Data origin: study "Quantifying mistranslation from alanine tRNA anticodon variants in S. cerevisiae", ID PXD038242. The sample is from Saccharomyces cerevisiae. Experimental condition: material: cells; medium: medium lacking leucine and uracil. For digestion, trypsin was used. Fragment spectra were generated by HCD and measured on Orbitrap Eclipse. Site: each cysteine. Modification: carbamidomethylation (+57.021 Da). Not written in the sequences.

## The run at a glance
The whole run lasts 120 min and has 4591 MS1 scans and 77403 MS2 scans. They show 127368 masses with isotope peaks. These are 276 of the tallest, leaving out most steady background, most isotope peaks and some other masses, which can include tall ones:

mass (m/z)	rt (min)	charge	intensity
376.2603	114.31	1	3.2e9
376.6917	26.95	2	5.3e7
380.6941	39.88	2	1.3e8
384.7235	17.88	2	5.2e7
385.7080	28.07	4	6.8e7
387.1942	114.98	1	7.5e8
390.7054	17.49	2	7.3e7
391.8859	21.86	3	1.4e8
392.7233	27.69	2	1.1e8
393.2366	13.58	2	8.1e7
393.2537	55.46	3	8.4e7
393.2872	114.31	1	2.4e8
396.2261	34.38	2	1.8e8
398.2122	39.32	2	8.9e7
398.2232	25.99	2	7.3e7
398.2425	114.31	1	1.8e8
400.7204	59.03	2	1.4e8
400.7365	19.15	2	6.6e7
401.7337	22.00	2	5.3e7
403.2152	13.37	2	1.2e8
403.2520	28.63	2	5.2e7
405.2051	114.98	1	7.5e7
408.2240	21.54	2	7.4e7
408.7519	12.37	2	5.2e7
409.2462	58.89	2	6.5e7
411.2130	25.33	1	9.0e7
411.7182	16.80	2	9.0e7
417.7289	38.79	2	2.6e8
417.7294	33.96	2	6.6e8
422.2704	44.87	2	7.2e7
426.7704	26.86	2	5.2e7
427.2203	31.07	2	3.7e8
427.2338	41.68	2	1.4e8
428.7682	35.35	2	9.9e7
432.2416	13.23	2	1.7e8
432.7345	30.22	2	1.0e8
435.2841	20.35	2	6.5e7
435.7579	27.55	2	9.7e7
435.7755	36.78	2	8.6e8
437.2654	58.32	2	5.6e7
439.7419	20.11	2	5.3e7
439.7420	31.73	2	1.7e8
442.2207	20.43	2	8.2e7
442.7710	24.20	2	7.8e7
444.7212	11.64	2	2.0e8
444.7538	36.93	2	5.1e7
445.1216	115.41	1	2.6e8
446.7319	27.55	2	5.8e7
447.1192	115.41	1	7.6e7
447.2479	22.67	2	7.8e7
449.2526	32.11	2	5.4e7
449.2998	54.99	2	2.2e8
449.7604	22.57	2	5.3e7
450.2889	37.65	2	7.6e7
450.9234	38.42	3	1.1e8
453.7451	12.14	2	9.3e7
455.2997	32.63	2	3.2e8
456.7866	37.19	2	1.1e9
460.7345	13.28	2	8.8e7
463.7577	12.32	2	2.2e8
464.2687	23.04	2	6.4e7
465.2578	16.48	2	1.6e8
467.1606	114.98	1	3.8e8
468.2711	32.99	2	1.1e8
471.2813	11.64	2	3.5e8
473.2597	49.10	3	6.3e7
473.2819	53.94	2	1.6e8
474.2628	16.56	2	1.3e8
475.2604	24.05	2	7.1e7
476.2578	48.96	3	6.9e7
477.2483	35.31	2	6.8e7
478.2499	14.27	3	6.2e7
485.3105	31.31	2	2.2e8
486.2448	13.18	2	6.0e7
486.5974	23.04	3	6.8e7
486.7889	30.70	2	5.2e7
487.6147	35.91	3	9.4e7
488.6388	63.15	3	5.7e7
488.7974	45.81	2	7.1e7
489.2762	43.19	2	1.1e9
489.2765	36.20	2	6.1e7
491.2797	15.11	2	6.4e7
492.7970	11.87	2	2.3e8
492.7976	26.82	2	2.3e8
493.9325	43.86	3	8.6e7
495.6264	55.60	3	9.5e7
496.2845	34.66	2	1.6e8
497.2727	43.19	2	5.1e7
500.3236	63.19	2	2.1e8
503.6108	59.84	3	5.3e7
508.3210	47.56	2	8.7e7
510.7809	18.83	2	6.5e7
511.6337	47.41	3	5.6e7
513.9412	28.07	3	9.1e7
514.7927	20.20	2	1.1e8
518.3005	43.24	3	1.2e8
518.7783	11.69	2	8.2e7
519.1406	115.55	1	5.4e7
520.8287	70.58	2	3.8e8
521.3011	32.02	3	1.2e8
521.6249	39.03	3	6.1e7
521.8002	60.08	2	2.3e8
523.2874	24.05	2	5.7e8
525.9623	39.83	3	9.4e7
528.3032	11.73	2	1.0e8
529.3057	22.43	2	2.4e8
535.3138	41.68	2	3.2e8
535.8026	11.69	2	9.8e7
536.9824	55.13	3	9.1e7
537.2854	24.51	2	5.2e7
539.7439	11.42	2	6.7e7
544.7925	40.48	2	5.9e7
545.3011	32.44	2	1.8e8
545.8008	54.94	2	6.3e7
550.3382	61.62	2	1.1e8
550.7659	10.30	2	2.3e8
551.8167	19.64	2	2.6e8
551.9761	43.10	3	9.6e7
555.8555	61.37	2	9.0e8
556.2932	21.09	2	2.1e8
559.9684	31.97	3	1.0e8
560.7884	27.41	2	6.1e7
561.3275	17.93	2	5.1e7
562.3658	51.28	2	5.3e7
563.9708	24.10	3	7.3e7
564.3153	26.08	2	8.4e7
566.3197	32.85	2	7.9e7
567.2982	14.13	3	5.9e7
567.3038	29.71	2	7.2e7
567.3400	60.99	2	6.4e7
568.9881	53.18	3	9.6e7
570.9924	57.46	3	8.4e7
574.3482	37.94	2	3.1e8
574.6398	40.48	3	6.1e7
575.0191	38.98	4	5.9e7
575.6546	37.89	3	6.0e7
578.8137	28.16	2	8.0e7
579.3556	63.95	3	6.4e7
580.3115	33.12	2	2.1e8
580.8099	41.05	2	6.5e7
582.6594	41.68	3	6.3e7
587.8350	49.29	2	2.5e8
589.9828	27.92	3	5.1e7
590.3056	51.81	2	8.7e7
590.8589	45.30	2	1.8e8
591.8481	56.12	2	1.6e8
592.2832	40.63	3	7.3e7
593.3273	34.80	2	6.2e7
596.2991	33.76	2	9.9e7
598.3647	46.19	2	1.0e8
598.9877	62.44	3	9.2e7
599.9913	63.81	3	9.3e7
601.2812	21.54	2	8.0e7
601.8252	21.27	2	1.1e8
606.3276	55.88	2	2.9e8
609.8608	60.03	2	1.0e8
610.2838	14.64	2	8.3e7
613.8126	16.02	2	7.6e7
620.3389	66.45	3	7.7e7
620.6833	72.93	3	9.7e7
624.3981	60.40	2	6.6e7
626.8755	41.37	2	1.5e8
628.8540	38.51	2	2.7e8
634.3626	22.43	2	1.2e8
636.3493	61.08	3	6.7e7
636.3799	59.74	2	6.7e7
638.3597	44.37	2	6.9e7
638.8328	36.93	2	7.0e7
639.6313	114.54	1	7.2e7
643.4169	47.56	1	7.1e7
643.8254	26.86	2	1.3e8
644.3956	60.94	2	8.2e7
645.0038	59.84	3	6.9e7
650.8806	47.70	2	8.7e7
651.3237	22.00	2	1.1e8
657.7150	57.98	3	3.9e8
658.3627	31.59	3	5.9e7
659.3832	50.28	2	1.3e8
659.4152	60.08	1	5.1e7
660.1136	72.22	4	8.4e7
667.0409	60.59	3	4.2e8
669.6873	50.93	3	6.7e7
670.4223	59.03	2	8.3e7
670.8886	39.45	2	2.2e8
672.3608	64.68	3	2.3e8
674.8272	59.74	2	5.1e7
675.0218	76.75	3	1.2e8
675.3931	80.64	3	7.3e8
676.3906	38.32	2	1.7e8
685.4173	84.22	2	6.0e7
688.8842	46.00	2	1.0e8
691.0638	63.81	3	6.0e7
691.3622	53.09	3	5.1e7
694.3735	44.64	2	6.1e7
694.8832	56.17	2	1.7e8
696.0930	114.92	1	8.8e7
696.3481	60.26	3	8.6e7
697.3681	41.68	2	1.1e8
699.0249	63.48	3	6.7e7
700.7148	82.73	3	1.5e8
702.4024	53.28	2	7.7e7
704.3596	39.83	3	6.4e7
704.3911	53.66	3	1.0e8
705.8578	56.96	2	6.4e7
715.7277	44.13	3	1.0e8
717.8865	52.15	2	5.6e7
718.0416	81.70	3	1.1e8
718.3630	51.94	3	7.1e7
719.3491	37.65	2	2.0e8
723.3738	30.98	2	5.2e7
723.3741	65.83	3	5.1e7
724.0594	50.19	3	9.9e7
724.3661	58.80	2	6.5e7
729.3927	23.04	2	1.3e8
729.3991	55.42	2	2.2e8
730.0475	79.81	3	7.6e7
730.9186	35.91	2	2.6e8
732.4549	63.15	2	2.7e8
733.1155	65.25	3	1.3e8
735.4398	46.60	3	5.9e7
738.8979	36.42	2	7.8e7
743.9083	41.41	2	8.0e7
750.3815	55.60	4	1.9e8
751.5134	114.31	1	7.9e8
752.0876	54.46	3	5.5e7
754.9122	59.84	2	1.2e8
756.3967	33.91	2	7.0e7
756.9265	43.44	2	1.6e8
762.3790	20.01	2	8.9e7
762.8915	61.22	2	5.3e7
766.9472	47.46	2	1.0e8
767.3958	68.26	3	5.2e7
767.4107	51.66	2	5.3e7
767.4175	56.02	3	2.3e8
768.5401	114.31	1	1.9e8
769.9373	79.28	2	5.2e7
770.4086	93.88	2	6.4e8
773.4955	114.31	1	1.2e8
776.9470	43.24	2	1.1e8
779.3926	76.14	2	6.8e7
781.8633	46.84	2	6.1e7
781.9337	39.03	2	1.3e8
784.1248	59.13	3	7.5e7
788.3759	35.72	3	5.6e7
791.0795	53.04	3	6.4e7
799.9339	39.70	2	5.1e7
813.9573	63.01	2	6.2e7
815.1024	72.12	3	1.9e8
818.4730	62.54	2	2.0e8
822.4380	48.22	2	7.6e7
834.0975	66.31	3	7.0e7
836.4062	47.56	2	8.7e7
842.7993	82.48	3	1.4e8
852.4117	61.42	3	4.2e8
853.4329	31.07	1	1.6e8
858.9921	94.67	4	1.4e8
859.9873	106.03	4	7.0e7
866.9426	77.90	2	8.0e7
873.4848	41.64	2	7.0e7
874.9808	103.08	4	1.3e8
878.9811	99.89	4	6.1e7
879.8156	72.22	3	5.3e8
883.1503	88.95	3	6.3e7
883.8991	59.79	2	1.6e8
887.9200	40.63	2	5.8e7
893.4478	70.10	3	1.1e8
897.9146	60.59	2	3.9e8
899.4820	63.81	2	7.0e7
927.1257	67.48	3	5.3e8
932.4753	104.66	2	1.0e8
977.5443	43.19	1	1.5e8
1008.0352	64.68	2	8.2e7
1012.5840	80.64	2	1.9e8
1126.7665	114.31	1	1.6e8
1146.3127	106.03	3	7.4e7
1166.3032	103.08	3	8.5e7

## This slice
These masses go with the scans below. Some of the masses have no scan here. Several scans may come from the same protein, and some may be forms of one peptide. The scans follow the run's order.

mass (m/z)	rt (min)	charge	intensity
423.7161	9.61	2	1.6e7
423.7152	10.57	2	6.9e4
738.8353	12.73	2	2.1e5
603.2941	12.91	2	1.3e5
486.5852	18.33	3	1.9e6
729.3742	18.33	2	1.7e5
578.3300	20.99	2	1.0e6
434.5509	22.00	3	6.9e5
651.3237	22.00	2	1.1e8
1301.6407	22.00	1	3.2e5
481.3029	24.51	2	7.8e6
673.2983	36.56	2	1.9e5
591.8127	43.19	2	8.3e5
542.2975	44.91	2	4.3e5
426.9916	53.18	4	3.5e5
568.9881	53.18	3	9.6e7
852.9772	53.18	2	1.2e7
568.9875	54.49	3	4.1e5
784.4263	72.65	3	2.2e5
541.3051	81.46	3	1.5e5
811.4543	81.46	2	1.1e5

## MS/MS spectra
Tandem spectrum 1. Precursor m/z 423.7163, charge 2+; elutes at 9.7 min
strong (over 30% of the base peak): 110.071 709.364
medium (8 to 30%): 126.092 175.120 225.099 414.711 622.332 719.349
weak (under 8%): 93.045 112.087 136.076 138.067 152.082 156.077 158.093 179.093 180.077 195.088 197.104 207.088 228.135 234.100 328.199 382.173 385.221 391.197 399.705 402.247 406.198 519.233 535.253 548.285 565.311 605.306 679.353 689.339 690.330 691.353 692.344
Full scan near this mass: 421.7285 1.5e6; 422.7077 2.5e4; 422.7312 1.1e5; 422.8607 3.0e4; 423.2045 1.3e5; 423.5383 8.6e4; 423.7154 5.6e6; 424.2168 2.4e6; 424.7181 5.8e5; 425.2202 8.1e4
Putative peptide: HSGYGK(+42.01)R
Confidence in the match: confident
Protein: Large ribosomal subunit protein eL19A (RPL19A, P0CX82)
Peak labels:
175.12 → y1
402.25 → y3
565.31 → y4
622.33 → y5
709.36 → y6
225.10 → b2
158.09 → y1-NH3
328.20 → y2-NH3
385.22 → y3-NH3
548.29 → y4-NH3
605.31 → y5-NH3
691.35 → y6-H2O
692.34 → y6-NH3
207.09 → b2-H2O
197.10 → a2
414.71 → p-H2O++
228.14 → int(GK(+42.01))
391.20 → int(YGK(+42.01))
110.07 → immonium H
112.09 → immonium R-NH3
126.09 → immonium K(ac)-NH3
136.08 → immonium Y

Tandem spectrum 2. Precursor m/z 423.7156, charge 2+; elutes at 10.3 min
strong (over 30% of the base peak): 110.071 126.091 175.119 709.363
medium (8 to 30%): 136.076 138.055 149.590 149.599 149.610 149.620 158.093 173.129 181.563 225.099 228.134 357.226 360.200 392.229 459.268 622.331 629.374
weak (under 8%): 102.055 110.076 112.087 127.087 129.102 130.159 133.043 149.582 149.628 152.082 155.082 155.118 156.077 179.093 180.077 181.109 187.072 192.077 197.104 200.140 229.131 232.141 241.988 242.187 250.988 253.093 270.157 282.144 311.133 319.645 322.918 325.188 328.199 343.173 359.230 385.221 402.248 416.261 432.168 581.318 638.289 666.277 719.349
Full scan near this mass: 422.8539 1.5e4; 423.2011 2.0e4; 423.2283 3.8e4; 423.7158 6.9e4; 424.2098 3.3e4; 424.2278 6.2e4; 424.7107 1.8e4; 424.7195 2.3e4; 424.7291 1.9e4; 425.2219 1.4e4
The same precursor as scan 1. The peaks in common include scan 1's b2, y1, y3, y5 and y6.
Putative peptide: HSGYGK(+42.01)R
Confidence in the match: leaning
Other candidates: SHYGGGLR (doubtful)
Protein: Large ribosomal subunit protein eL19A (RPL19A, P0CX82), if the peptide is right
Peak labels under the best match:
175.12 → y1
402.25 → y3
622.33 → y5
709.36 → y6
225.10 → b2
158.09 → y1-NH3
328.20 → y2-NH3
385.22 → y3-NH3
197.10 → a2
110.07 → immonium H
112.09 → immonium R-NH3
126.09 → immonium K(ac)-NH3
136.08 → immonium Y

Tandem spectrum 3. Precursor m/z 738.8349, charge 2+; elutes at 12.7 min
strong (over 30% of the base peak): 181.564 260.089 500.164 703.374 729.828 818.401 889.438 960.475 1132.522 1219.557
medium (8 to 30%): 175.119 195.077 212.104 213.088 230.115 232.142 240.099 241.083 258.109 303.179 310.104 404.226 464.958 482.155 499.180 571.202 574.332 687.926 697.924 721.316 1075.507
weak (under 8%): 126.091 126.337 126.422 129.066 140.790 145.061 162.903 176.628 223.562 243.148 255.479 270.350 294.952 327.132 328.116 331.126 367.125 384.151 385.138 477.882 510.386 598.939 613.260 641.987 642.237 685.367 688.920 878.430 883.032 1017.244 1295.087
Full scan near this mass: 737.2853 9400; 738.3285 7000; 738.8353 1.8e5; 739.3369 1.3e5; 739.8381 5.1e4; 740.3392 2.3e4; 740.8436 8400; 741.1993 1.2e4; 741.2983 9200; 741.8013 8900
Putative peptide: QESGDAADEK(+42.01)TAGR
Confidence in the match: confident
Protein: Transcriptional activator protein DAL81 (DAL81, P21657)
Peak labels:
175.12 → y1
232.14 → y2
303.18 → y3
404.23 → y4
574.33 → y5
703.37 → y6
818.40 → y7
889.44 → y8
960.48 → y9
1075.51 → y10
1132.52 → y11
1219.56 → y12
258.11 → b2
685.37 → y6-H2O
240.10 → b2-H2O
241.08 → b2-NH3
327.13 → b3-H2O
328.12 → b3-NH3
384.15 → b4-H2O
385.14 → b4-NH3
499.18 → b5-H2O
500.16 → b5-NH3
571.20 → b6-NH3
642.24 → b7-NH3
230.12 → a2
729.83 → p-H2O++
129.07 → int(AG)
145.06 → int(SG)
260.09 → int(SGD)
331.13 → int(SGDA)
126.09 → immonium K(ac)-NH3

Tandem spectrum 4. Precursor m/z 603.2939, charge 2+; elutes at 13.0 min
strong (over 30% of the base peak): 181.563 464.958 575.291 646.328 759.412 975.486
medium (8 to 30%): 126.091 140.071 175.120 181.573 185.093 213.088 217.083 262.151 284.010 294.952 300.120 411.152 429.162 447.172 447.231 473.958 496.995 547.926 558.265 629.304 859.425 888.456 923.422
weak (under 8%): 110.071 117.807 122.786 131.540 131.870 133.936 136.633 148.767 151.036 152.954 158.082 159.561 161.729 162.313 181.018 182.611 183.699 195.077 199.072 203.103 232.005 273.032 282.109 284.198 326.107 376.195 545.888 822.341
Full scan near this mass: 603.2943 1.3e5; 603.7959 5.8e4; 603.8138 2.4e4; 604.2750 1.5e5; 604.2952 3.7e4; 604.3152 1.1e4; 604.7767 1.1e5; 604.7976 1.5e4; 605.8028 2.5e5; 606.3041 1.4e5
Putative peptide: ETSEIAQANSR
Confidence in the match: confident
Protein: Large ribosomal subunit protein eL19A (RPL19A, P0CX82)
Peak labels:
175.12 → y1
262.15 → y2
376.20 → y3
447.23 → y4
575.29 → y5
646.33 → y6
759.41 → y7
888.46 → y8
975.49 → y9
447.17 → b4
558.27 → y5-NH3
629.30 → y6-NH3
213.09 → b2-H2O
300.12 → b3-H2O
429.16 → b4-H2O
203.10 → a2
199.07 → int(SE-H2O)
217.08 → int(SE)

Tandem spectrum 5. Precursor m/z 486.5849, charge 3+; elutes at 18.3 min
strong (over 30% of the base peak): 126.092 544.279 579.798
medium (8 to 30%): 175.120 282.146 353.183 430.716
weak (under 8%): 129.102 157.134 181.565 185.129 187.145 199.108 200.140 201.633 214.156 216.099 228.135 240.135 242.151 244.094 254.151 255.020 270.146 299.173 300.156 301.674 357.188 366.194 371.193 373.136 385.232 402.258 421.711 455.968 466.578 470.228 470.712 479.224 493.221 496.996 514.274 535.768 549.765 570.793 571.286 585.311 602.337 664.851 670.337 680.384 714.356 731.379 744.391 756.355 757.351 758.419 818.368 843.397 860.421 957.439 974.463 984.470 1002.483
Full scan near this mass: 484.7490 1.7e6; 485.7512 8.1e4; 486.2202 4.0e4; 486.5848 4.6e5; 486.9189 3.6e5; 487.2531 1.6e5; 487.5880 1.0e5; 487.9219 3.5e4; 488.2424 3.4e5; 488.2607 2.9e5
Putative peptide: EK(+42.01)ALNEEAEARR
Confidence in the match: confident
Protein: Large ribosomal subunit protein eL19A (RPL19A, P0CX82)
Peak labels:
175.12 → y1
402.26 → y3
201.63 → y3++
602.34 → y5
301.67 → y5++
731.38 → y6
366.19 → y6++
860.42 → y7
430.72 → y7++
974.46 → y8
544.28 → y9++
579.80 → y10++
664.85 → y11++
300.16 → b2
371.19 → b3
385.23 → y3-NH3
514.27 → y4-NH3
585.31 → y5-NH3
714.36 → y6-NH3
357.19 → y6-H2O++
843.40 → y7-NH3
421.71 → y7-H2O++
957.44 → y8-NH3
479.22 → y8-NH3++
535.77 → y9-NH3++
570.79 → y10-H2O++
571.29 → y10-NH3++
282.15 → b2-H2O
353.18 → b3-H2O
157.13 → int(AL-CO)
185.13 → int(AL)
200.14 → int(LN-CO)
214.16 → int(K(+42.01)A-CO)
216.10 → int(NE-CO)
228.14 → int(LN)
242.15 → int(K(+42.01)A)
244.09 → int(NE)
299.17 → int(ALN)
373.14 → int(NEE)
126.09 → immonium K(ac)-NH3

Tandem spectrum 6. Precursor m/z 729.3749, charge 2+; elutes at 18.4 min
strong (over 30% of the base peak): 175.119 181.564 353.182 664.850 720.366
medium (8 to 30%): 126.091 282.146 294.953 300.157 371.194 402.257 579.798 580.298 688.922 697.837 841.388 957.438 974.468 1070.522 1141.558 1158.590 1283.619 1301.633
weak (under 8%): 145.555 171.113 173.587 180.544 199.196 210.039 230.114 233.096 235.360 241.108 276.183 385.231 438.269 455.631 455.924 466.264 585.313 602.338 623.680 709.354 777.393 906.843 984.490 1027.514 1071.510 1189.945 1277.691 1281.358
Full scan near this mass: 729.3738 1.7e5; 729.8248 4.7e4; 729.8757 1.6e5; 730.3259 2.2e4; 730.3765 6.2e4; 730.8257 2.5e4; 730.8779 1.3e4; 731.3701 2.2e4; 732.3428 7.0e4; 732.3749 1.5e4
Same neutral mass as scan 5, at another charge and at about the same time. The peaks in common include that scan's b2, b3, y1, y3, y5, y8, y10++ and y11++.
Putative peptide: EK(+42.01)ALNEEAEARR
Confidence in the match: confident
Protein: Large ribosomal subunit protein eL19A (RPL19A, P0CX82)
Peak labels:
175.12 → y1
402.26 → y3
602.34 → y5
974.47 → y8
1158.59 → y10
579.80 → y10++
664.85 → y11++
300.16 → b2
371.19 → b3
1283.62 → b11
385.23 → y3-NH3
585.31 → y5-NH3
957.44 → y8-NH3
1070.52 → y9-NH3
1141.56 → y10-NH3
282.15 → b2-H2O
353.18 → b3-H2O
466.26 → b4-H2O
709.35 → b6-H2O
720.37 → p-H2O++
126.09 → immonium K(ac)-NH3
580.30 → y10++ iso1

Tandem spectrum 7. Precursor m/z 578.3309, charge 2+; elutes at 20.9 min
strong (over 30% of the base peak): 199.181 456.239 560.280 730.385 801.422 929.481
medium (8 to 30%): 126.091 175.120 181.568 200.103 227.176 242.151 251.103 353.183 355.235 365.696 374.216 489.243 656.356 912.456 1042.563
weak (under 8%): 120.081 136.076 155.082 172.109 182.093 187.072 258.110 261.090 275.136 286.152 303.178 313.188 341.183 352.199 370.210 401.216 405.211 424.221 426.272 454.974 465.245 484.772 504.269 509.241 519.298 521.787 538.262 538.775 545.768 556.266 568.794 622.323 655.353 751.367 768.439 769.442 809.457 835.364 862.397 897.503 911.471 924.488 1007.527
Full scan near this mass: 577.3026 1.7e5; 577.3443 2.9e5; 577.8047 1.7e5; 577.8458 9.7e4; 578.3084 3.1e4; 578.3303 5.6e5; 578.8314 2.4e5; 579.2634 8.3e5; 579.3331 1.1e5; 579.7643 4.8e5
Putative peptide: IIQAK(+42.01)ADAQR
Confidence in the match: confident
Protein: Large ribosomal subunit protein eL19A (RPL19A, P0CX82)
Peak labels:
175.12 → y1
303.18 → y2
374.22 → y3
489.24 → y4
560.28 → y5
730.39 → y6
365.70 → y6++
801.42 → y7
401.22 → y7++
929.48 → y8
465.25 → y8++
1042.56 → y9
521.79 → y9++
227.18 → b2
355.24 → b3
426.27 → b4
286.15 → y2-NH3
911.47 → y8-H2O
912.46 → y8-NH3
456.24 → y8-H2O++
199.18 → a2
172.11 → int(QA-CO)
187.07 → int(AD)
200.10 → int(QA)
242.15 → int(IQ)
258.11 → int(ADA)
313.19 → int(IQA)
370.21 → int(QAK(+42.01))
126.09 → immonium K(ac)-NH3

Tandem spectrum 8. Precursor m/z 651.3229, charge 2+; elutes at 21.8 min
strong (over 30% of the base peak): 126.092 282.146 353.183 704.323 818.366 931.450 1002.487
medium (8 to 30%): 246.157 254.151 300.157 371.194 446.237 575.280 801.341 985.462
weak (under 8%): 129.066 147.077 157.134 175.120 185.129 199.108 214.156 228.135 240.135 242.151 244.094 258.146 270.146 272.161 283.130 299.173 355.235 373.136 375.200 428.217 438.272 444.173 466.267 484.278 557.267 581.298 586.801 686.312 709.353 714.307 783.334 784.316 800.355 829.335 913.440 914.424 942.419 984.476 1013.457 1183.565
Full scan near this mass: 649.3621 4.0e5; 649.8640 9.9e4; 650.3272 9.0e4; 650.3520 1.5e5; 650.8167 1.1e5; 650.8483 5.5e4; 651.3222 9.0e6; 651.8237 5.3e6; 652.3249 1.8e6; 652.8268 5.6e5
Against scan 5, the neutral mass is about 156.10 Da lighter. Shared peaks include that scan's b2, b3 and y1. Moved by the same mass: scan 5's y3 to 246.16 (y2 here), y5 to 446.24 (y4 here), y6 to 575.28 (y5 here), y7 to 704.32 (y6 here), y8 to 818.37 (y7 here).
Putative peptide: EK(+42.01)ALNEEAEAR
Confidence in the match: confident
Protein: Large ribosomal subunit protein eL19A (RPL19A, P0CX82)
Peak labels:
175.12 → y1
246.16 → y2
375.20 → y3
446.24 → y4
575.28 → y5
704.32 → y6
818.37 → y7
931.45 → y8
1002.49 → y9
586.80 → y10++
300.16 → b2
371.19 → b3
484.28 → b4
557.27 → y5-H2O
686.31 → y6-H2O
800.36 → y7-H2O
801.34 → y7-NH3
913.44 → y8-H2O
914.42 → y8-NH3
984.48 → y9-H2O
985.46 → y9-NH3
282.15 → b2-H2O
283.13 → b2-NH3
353.18 → b3-H2O
466.27 → b4-H2O
581.30 → b5-NH3
709.35 → b6-H2O
272.16 → a2
157.13 → int(AL-CO)
185.13 → int(AL)
214.16 → int(K(+42.01)A-CO)
228.14 → int(LN)
242.15 → int(K(+42.01)A)
244.09 → int(NE)
299.17 → int(ALN)
355.24 → int(K(+42.01)AL)
373.14 → int(NEE)
428.22 → int(ALNE)
444.17 → int(NEEA)
126.09 → immonium K(ac)-NH3

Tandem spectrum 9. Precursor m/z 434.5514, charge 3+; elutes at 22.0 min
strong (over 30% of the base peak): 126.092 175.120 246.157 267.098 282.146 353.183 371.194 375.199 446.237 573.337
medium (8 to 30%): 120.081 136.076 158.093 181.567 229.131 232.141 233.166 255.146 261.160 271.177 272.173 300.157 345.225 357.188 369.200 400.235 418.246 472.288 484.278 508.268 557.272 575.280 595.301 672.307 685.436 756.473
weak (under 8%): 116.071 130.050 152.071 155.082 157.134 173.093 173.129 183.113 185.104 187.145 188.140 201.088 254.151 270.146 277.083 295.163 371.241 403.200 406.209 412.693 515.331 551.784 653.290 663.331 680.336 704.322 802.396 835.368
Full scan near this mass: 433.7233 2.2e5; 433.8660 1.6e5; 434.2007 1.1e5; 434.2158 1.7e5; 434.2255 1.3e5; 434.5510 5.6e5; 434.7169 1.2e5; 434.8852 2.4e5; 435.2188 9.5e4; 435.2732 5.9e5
The same neutral mass as scan 8, in a different charge state and at about the same time. Shared peaks include scan 8's b3, b4, y1, y2, y3, y4, y5 and y6.
Putative peptide: EK(+42.01)ALNEEAEAR
Confidence in the match: fairly confident
Protein: Large ribosomal subunit protein eL19A (RPL19A, P0CX82)
Peak labels:
175.12 → y1
246.16 → y2
375.20 → y3
446.24 → y4
575.28 → y5
704.32 → y6
300.16 → b2
371.19 → b3
484.28 → b4
158.09 → y1-NH3
229.13 → y2-NH3
357.19 → y3-H2O
557.27 → y5-H2O
282.15 → b2-H2O
353.18 → b3-H2O
173.09 → int(EA-CO)
201.09 → int(EA)
126.09 → immonium K(ac)-NH3

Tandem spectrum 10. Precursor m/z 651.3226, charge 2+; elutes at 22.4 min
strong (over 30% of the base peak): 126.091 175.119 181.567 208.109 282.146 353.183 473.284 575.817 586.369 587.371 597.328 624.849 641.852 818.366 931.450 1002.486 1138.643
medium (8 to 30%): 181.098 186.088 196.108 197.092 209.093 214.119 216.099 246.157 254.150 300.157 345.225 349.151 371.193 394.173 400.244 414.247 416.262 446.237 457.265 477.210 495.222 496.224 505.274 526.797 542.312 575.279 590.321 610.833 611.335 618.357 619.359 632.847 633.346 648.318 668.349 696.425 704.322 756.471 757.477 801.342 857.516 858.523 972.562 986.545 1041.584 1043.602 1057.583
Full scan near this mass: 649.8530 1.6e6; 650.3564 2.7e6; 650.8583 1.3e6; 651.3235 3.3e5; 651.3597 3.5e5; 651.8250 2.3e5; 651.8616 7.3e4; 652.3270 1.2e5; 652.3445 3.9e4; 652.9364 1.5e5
Same precursor as scan 8. The peaks in common include that scan's y1, y2, y4, y5, y6, y7, y8 and y9.
Putative peptide: EK(+42.01)ALNEEAEAR
Confidence in the match: confident
Protein: Large ribosomal subunit protein eL19A (RPL19A, P0CX82)
Peak labels:
175.12 → y1
246.16 → y2
446.24 → y4
575.28 → y5
704.32 → y6
818.37 → y7
931.45 → y8
1002.49 → y9
300.16 → b2
371.19 → b3
801.34 → y7-NH3
282.15 → b2-H2O
353.18 → b3-H2O
126.09 → immonium K(ac)-NH3

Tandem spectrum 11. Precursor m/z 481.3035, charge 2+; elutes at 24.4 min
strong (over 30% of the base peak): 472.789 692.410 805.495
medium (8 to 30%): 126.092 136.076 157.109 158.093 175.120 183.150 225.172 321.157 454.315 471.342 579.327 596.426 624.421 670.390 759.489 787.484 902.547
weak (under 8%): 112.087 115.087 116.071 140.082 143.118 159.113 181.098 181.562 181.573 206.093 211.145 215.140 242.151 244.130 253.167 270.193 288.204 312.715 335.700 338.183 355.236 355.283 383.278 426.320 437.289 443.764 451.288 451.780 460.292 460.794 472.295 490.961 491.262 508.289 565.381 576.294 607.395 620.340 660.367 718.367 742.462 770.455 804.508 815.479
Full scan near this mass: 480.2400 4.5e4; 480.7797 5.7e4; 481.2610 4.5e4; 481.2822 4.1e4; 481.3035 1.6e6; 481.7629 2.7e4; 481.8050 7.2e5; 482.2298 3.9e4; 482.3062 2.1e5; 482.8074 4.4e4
Putative peptide: RLLAK(+42.01)YR
Confidence in the match: confident
Protein: Large ribosomal subunit protein eL19A (RPL19A, P0CX82)
Peak labels:
175.12 → y1
338.18 → y2
508.29 → y3
579.33 → y4
692.41 → y5
805.50 → y6
270.19 → b2
383.28 → b3
454.32 → b4
624.42 → b5
312.72 → b5++
787.48 → b6
157.11 → y1-H2O
158.09 → y1-NH3
321.16 → y2-NH3
491.26 → y3-NH3
253.17 → b2-NH3
437.29 → b4-NH3
607.40 → b5-NH3
770.46 → b6-NH3
355.28 → a3
426.32 → a4
596.43 → a5
759.49 → a6
472.30 → p-H2O++
472.79 → p-NH3++
242.15 → int(AK(+42.01))
355.24 → int(LAK(+42.01))
112.09 → immonium R-NH3
126.09 → immonium K(ac)-NH3
136.08 → immonium Y
143.12 → immonium K(ac)

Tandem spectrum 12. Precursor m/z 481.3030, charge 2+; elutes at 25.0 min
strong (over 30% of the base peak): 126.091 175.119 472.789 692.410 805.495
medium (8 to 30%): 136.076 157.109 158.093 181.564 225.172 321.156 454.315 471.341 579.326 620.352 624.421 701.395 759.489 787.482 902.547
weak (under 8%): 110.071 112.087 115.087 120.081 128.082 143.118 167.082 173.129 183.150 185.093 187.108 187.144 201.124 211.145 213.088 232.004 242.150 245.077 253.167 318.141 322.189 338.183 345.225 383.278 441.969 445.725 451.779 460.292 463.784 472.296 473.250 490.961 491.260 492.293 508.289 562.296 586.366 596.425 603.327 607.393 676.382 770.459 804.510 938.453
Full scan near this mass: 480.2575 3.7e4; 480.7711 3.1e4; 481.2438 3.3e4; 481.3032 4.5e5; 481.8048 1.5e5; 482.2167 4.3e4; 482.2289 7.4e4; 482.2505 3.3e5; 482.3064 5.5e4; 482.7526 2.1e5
Same precursor as scan 11. Shared peaks include that scan's b5, b6, y1, y2, y3, y4, y5 and y6.
Putative peptide: RLLAK(+42.01)YR
Confidence in the match: confident
Protein: Large ribosomal subunit protein eL19A (RPL19A, P0CX82)
Peak labels:
175.12 → y1
338.18 → y2
508.29 → y3
579.33 → y4
692.41 → y5
805.50 → y6
383.28 → b3
454.32 → b4
624.42 → b5
787.48 → b6
157.11 → y1-H2O
158.09 → y1-NH3
321.16 → y2-NH3
491.26 → y3-NH3
562.30 → y4-NH3
253.17 → b2-NH3
607.39 → b5-NH3
770.46 → b6-NH3
596.43 → a5
759.49 → a6
472.30 → p-H2O++
472.79 → p-NH3++
242.15 → int(AK(+42.01))
112.09 → immonium R-NH3
126.09 → immonium K(ac)-NH3
136.08 → immonium Y
143.12 → immonium K(ac)

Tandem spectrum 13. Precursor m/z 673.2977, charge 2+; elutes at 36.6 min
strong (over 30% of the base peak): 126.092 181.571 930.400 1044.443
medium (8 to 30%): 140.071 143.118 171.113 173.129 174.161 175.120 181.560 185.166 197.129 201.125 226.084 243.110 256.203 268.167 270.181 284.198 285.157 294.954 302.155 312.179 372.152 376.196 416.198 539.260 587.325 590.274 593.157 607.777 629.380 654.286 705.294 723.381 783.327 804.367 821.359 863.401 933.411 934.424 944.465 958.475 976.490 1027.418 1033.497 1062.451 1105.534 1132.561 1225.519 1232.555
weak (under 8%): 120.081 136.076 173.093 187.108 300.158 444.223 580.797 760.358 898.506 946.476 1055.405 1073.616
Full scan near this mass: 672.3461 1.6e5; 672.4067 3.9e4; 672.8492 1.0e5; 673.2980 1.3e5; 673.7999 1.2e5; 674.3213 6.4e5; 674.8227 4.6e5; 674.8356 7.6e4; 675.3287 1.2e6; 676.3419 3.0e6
Putative peptide: MK(+42.01)NFEDYSNR
Confidence in the match: confident
Protein: Transcriptional activator protein DAL81 (DAL81, P21657)
Peak labels:
175.12 → y1
376.20 → y3
539.26 → y4
654.29 → y5
783.33 → y6
930.40 → y7
1044.44 → y8
607.78 → y9++
302.16 → b2
416.20 → b3
1027.42 → y8-NH3
120.08 → immonium F
126.09 → immonium K(ac)-NH3
136.08 → immonium Y
143.12 → immonium K(ac)

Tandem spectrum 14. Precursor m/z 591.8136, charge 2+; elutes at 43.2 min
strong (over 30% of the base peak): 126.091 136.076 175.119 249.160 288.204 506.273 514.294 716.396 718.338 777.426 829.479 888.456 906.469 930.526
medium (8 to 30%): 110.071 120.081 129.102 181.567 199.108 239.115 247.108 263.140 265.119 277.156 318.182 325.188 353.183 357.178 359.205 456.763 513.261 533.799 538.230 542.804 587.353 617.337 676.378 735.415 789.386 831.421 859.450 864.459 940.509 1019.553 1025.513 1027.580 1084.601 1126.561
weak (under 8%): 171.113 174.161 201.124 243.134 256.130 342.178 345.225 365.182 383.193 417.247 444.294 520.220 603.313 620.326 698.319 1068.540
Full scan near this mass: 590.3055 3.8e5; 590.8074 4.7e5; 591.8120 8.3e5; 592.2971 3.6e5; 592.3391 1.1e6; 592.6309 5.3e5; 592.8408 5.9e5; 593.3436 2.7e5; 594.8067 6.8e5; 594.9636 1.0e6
Putative peptide: YLETK(+42.01)FPSR
Confidence in the match: confident
Protein: Cyclin CCL1 (CCL1, P37366)
Peak labels:
175.12 → y1
359.21 → y3
506.27 → y4
676.38 → y5
777.43 → y6
906.47 → y7
1019.55 → y8
277.16 → b2
342.18 → y3-NH3
888.46 → y7-H2O
249.16 → a2
120.08 → immonium F
126.09 → immonium K(ac)-NH3
136.08 → immonium Y

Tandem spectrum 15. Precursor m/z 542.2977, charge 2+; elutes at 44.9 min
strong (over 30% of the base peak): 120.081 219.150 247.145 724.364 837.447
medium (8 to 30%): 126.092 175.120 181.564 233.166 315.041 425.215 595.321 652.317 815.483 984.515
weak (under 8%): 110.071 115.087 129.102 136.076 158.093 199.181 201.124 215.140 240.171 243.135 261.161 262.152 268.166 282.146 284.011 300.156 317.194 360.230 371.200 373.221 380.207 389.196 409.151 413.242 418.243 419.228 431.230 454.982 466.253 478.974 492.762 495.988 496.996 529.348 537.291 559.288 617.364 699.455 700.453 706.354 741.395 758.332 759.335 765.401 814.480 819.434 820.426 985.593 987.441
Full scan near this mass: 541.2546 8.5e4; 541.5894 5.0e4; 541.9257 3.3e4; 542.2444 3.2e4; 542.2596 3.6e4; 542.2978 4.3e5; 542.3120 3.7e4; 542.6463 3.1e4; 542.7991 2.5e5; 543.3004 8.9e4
Putative peptide: VFLEK(+42.01)YSR
Confidence in the match: confident
Protein: Transcriptional activator protein DAL81 (DAL81, P21657)
Peak labels:
175.12 → y1
262.15 → y2
425.22 → y3
595.32 → y4
724.36 → y5
837.45 → y6
419.23 → y6++
984.52 → y7
492.76 → y7++
247.15 → b2
360.23 → b3
158.09 → y1-NH3
706.35 → y5-H2O
819.43 → y6-H2O
820.43 → y6-NH3
219.15 → a2
215.14 → int(LE-CO)
233.17 → int(FL-CO)
243.14 → int(LE)
261.16 → int(FL)
282.15 → int(EK(+42.01)-H2O)
300.16 → int(EK(+42.01))
413.24 → int(LEK(+42.01))
120.08 → immonium F
126.09 → immonium K(ac)-NH3
136.08 → immonium Y

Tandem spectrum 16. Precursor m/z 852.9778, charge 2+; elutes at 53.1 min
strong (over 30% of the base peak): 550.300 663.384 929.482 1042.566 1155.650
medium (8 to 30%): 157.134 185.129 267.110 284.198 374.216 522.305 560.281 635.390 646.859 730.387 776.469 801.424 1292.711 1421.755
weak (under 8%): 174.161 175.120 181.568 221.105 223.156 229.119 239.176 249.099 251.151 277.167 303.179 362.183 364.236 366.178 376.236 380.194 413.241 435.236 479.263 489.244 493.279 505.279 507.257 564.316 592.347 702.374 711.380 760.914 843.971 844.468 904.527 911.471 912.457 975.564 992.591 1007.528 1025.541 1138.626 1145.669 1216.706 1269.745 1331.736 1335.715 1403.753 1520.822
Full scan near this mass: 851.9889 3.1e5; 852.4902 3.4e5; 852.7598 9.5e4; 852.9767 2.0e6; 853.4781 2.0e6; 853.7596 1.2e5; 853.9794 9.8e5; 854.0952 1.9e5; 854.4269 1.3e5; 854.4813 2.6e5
Relative to scan 7, the neutral mass is about 549.29 Da heavier. Recurring here: scan 7's y2, y3, y4, y5, y6, y7, y8 and y9. Shifted by that mass: that scan's b2 to 776.47 (b7 here), b3 to 904.53 (b8 here), b4 to 975.56 (b9 here).
Putative peptide: ALVEHIIQAK(+42.01)ADAQR
Confidence in the match: confident
Protein: Large ribosomal subunit protein eL19A (RPL19A, P0CX82)
Peak labels:
175.12 → y1
303.18 → y2
374.22 → y3
489.24 → y4
560.28 → y5
730.39 → y6
801.42 → y7
929.48 → y8
1042.57 → y9
1155.65 → y10
1292.71 → y11
646.86 → y11++
1421.76 → y12
711.38 → y12++
1520.82 → y13
760.91 → y13++
185.13 → b2
284.20 → b3
413.24 → b4
550.30 → b5
663.38 → b6
776.47 → b7
904.53 → b8
975.56 → b9
1145.67 → b10
1216.71 → b11
1331.74 → b12
911.47 → y8-H2O
912.46 → y8-NH3
1025.54 → y9-NH3
1138.63 → y10-NH3
1403.75 → y12-H2O
702.37 → y12-H2O++
157.13 → a2
522.31 → a5
635.39 → a6
843.97 → p-H2O++
844.47 → p-NH3++
223.16 → int(HI-CO)
229.12 → int(VE)
249.10 → int(EH-H2O)
251.15 → int(HI)
267.11 → int(EH)
362.18 → int(EHI-H2O)
364.24 → int(HII)
366.18 → int(VEH)
380.19 → int(EHI)
479.26 → int(LVEH)
493.28 → int(EHII)

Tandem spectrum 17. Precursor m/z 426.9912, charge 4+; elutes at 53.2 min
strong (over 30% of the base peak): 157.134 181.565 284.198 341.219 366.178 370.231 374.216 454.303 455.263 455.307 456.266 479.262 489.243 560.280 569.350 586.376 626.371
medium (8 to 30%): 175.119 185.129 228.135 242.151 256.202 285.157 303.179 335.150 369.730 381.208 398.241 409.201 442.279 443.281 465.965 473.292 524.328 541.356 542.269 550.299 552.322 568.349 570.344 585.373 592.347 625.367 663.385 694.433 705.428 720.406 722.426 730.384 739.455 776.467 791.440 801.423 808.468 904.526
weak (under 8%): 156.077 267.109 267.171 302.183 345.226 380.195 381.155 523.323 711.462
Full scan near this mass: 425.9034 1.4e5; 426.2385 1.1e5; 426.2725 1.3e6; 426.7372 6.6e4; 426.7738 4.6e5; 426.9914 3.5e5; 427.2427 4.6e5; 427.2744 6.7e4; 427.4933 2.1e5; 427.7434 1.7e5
The same neutral mass as scan 16, at another charge and at about the same time. Recurring here: that scan's b8, y1, y2, y3, y4, y5, y6 and y7.
Putative peptide: ALVEHIIQAK(+42.01)ADAQR
Confidence in the match: confident
Protein: Large ribosomal subunit protein eL19A (RPL19A, P0CX82)
Peak labels:
175.12 → y1
303.18 → y2
374.22 → y3
489.24 → y4
560.28 → y5
730.38 → y6
801.42 → y7
185.13 → b2
284.20 → b3
550.30 → b5
663.39 → b6
776.47 → b7
904.53 → b8
542.27 → y5-H2O
157.13 → a2
256.20 → a3
366.18 → int(VEH)
380.20 → int(EHI)
479.26 → int(LVEH)

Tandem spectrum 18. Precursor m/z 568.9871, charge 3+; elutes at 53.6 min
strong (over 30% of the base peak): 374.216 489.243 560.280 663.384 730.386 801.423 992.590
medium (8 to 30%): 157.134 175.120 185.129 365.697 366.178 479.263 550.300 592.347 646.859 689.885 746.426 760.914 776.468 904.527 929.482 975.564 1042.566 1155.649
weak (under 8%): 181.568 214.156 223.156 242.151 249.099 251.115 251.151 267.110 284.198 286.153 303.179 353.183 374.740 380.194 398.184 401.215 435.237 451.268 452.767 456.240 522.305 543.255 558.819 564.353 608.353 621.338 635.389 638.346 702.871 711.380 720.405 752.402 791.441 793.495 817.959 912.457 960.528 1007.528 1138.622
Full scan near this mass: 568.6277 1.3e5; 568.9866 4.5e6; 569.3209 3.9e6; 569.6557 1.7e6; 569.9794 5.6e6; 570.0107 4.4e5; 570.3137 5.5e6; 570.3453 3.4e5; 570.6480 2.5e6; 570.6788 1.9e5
Same neutral mass as scan 16, at another charge. The peaks in common include scan 16's y6, y7, y8, y9, y10, y11++, y12++ and y13++.
Putative peptide: ALVEHIIQAK(+42.01)ADAQR
Confidence in the match: confident
Protein: Large ribosomal subunit protein eL19A (RPL19A, P0CX82)
Peak labels:
175.12 → y1
303.18 → y2
374.22 → y3
489.24 → y4
560.28 → y5
730.39 → y6
365.70 → y6++
801.42 → y7
401.22 → y7++
929.48 → y8
1042.57 → y9
1155.65 → y10
646.86 → y11++
711.38 → y12++
760.91 → y13++
185.13 → b2
284.20 → b3
550.30 → b5
663.38 → b6
776.47 → b7
904.53 → b8
452.77 → b8++
975.56 → b9
286.15 → y2-NH3
543.26 → y5-NH3
912.46 → y8-NH3
456.24 → y8-H2O++
1138.62 → y10-NH3
638.35 → y11-NH3++
702.87 → y12-NH3++
752.40 → y13-NH3++
157.13 → a2
522.31 → a5
635.39 → a6
214.16 → int(IQ-CO)
223.16 → int(HI-CO)
242.15 → int(IQ)
249.10 → int(EH-H2O)
251.15 → int(HI)
267.11 → int(EH)
366.18 → int(VEH)
380.19 → int(EHI)
479.26 → int(LVEH)

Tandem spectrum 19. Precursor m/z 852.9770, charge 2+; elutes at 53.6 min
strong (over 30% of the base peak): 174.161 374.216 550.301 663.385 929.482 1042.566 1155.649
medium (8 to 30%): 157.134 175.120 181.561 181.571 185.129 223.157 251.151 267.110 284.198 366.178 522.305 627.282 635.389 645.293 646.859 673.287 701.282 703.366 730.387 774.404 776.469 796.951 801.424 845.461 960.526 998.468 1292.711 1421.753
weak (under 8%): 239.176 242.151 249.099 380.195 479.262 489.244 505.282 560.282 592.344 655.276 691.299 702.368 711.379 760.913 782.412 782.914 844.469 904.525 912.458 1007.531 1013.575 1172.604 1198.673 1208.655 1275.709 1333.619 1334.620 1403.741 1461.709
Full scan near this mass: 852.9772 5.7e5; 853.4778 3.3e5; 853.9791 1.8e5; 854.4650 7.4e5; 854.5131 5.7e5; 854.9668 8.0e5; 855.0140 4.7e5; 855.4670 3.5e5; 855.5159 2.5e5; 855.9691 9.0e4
The same neutral mass as scan 18, at another charge and at about the same time. The peaks in common include scan 18's y6, y7, y8, y9, y10, y11++, y12++ and y13++.
Putative peptide: ALVEHIIQAK(+42.01)ADAQR
Confidence in the match: confident
Protein: Large ribosomal subunit protein eL19A (RPL19A, P0CX82)
Peak labels:
175.12 → y1
374.22 → y3
489.24 → y4
560.28 → y5
730.39 → y6
801.42 → y7
929.48 → y8
1042.57 → y9
1155.65 → y10
1292.71 → y11
646.86 → y11++
1421.75 → y12
711.38 → y12++
760.91 → y13++
185.13 → b2
284.20 → b3
550.30 → b5
663.39 → b6
776.47 → b7
904.53 → b8
912.46 → y8-NH3
1403.74 → y12-H2O
157.13 → a2
522.31 → a5
635.39 → a6
844.47 → p-NH3++
223.16 → int(HI-CO)
242.15 → int(IQ)
249.10 → int(EH-H2O)
251.15 → int(HI)
267.11 → int(EH)
366.18 → int(VEH)
380.20 → int(EHI)
479.26 → int(LVEH)

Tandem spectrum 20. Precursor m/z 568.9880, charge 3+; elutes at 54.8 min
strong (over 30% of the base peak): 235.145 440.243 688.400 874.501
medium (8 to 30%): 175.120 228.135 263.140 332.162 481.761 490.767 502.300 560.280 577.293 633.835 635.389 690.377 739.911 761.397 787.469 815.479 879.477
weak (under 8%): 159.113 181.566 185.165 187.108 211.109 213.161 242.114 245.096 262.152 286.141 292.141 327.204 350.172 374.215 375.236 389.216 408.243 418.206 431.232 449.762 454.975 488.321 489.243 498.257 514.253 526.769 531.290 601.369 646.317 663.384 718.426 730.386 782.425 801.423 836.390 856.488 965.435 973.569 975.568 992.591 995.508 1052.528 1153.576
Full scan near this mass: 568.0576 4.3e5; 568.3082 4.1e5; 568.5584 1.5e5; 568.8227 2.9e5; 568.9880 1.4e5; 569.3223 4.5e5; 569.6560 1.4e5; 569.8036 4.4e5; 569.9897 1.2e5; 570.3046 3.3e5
Same neutral mass as scan 16, in a different charge state, but 2 min later. The peaks in common include that scan's b6, b9, y1, y3, y4, y5, y6 and y7.
Putative peptide: ALVEHIIQAK(+42.01)ADAQR
Confidence in the match: fairly confident
Protein: Large ribosomal subunit protein eL19A (RPL19A, P0CX82)
Peak labels:
175.12 → y1
374.22 → y3
489.24 → y4
560.28 → y5
730.39 → y6
801.42 → y7
663.38 → b6
975.57 → b9
635.39 → a6

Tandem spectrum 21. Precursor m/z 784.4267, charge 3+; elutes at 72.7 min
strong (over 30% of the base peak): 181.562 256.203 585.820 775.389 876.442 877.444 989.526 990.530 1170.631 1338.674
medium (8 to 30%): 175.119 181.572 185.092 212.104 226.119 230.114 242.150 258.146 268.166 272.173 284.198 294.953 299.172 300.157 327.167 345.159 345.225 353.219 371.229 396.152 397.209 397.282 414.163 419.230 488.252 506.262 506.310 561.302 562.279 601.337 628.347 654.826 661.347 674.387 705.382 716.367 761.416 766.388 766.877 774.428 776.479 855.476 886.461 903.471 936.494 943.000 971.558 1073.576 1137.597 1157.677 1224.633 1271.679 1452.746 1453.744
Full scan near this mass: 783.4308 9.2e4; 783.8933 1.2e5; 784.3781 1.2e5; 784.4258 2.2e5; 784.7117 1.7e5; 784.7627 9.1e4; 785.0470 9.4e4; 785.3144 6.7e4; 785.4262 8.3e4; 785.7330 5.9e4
Putative peptide: K(+42.01)IICALNPQTPK(+42.01)ELVQVCR
Confidence in the match: fairly confident
Protein: Transcriptional activator protein DAL81 (DAL81, P21657)
Peak labels:
175.12 → y1
562.28 → y4
661.35 → y5
774.43 → y6
903.47 → y7
1073.58 → y8
1170.63 → y9
585.82 → y9++
1271.68 → y10
284.20 → b2
397.28 → b3
628.35 → b5
855.48 → b7
256.20 → a2
299.17 → int(ALN)
327.17 → int(PQT)
345.16 → int(ICA)
397.21 → int(PK(+42.01)E)

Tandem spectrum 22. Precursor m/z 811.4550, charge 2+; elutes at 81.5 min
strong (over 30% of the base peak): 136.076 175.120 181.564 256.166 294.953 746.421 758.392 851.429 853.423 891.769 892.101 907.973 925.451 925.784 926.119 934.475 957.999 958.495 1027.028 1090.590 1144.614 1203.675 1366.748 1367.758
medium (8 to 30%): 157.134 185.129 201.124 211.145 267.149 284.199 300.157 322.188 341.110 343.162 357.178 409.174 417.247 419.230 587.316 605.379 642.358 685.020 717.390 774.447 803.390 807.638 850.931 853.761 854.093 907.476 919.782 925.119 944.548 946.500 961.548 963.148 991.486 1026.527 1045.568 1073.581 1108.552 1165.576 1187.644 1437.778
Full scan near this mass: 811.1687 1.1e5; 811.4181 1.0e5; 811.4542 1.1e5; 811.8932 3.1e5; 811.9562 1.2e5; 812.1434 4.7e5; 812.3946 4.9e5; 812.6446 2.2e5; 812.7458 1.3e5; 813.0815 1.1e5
Putative peptide: AIAYIEENLLK(+42.01)FR
Confidence in the match: confident
Protein: Cyclin CCL1 (CCL1, P37366)
Peak labels:
175.12 → y1
322.19 → y2
605.38 → y4
961.55 → y7
1090.59 → y8
1203.68 → y9
1366.75 → y10
1437.78 → y11
185.13 → b2
256.17 → b3
419.23 → b4
157.13 → a2
357.18 → int(ENL)
136.08 → immonium Y
1367.76 → y10 iso1

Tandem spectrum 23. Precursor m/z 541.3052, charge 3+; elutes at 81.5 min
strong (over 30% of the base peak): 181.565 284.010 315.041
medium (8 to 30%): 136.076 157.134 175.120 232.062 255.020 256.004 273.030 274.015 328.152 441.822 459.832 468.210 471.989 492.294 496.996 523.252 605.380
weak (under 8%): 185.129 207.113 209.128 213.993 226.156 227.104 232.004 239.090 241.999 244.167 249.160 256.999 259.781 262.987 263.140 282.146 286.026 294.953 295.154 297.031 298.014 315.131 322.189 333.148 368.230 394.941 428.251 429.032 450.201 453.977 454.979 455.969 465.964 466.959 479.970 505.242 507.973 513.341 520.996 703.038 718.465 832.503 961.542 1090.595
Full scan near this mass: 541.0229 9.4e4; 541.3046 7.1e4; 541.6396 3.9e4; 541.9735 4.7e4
Same neutral mass as scan 22, in a different charge state and at about the same time. Recurring here: scan 22's b2, y1, y2, y4, y7 and y8.
Putative peptide: AIAYIEENLLK(+42.01)FR
Confidence in the match: fairly confident
Protein: Cyclin CCL1 (CCL1, P37366)
Peak labels:
175.12 → y1
322.19 → y2
492.29 → y3
605.38 → y4
718.47 → y5
832.50 → y6
961.54 → y7
1090.60 → y8
185.13 → b2
157.13 → a2
136.08 → immonium Y

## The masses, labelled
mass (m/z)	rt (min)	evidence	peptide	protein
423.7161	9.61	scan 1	HSGYGK(+42.01)R	RPL19A
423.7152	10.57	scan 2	HSGYGK(+42.01)R (uncertain)	RPL19A, if the peptide is right
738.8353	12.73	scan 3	QESGDAADEK(+42.01)TAGR	DAL81
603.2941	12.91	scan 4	ETSEIAQANSR	RPL19A
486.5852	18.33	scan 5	EK(+42.01)ALNEEAEARR	RPL19A
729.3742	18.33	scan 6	EK(+42.01)ALNEEAEARR	RPL19A
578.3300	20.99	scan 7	IIQAK(+42.01)ADAQR	RPL19A
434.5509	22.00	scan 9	EK(+42.01)ALNEEAEAR	RPL19A
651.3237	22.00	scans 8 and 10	EK(+42.01)ALNEEAEAR	RPL19A
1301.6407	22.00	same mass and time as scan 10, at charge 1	EK(+42.01)ALNEEAEAR	RPL19A
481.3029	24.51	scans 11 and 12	RLLAK(+42.01)YR	RPL19A
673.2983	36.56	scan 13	MK(+42.01)NFEDYSNR	DAL81
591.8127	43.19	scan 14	YLETK(+42.01)FPSR	CCL1
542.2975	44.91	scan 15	VFLEK(+42.01)YSR	DAL81
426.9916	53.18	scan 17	ALVEHIIQAK(+42.01)ADAQR	RPL19A
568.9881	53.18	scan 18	ALVEHIIQAK(+42.01)ADAQR	RPL19A
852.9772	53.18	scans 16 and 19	ALVEHIIQAK(+42.01)ADAQR	RPL19A
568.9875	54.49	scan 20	ALVEHIIQAK(+42.01)ADAQR	RPL19A
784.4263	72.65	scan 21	K(+42.01)IICALNPQTPK(+42.01)ELVQVCR	DAL81
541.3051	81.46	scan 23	AIAYIEENLLK(+42.01)FR	CCL1
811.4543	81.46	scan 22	AIAYIEENLLK(+42.01)FR	CCL1

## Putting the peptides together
- Scans 1, 4, 5, 6, 7, 8, 9, 10, 11, 12, 16, 17, 18, 19 and 20: 7 peptides of Large ribosomal subunit protein eL19A (RPL19A, P0CX82). These scans cover residues 28-38, 75-81, 104-110 and 137-163 of its 189 residues. Scan 2 may belong here too.
- Scans 3, 13, 15 and 21: 4 peptides of Transcriptional activator protein DAL81 (DAL81, P21657). These scans cover residues 208-217, 338-345, 632-650 and 909-922 of its 970 residues.
- Scans 14, 22 and 23: 2 peptides of Cyclin CCL1 (CCL1, P37366). These scans cover residues 76-88 and 282-290 of its 393 residues.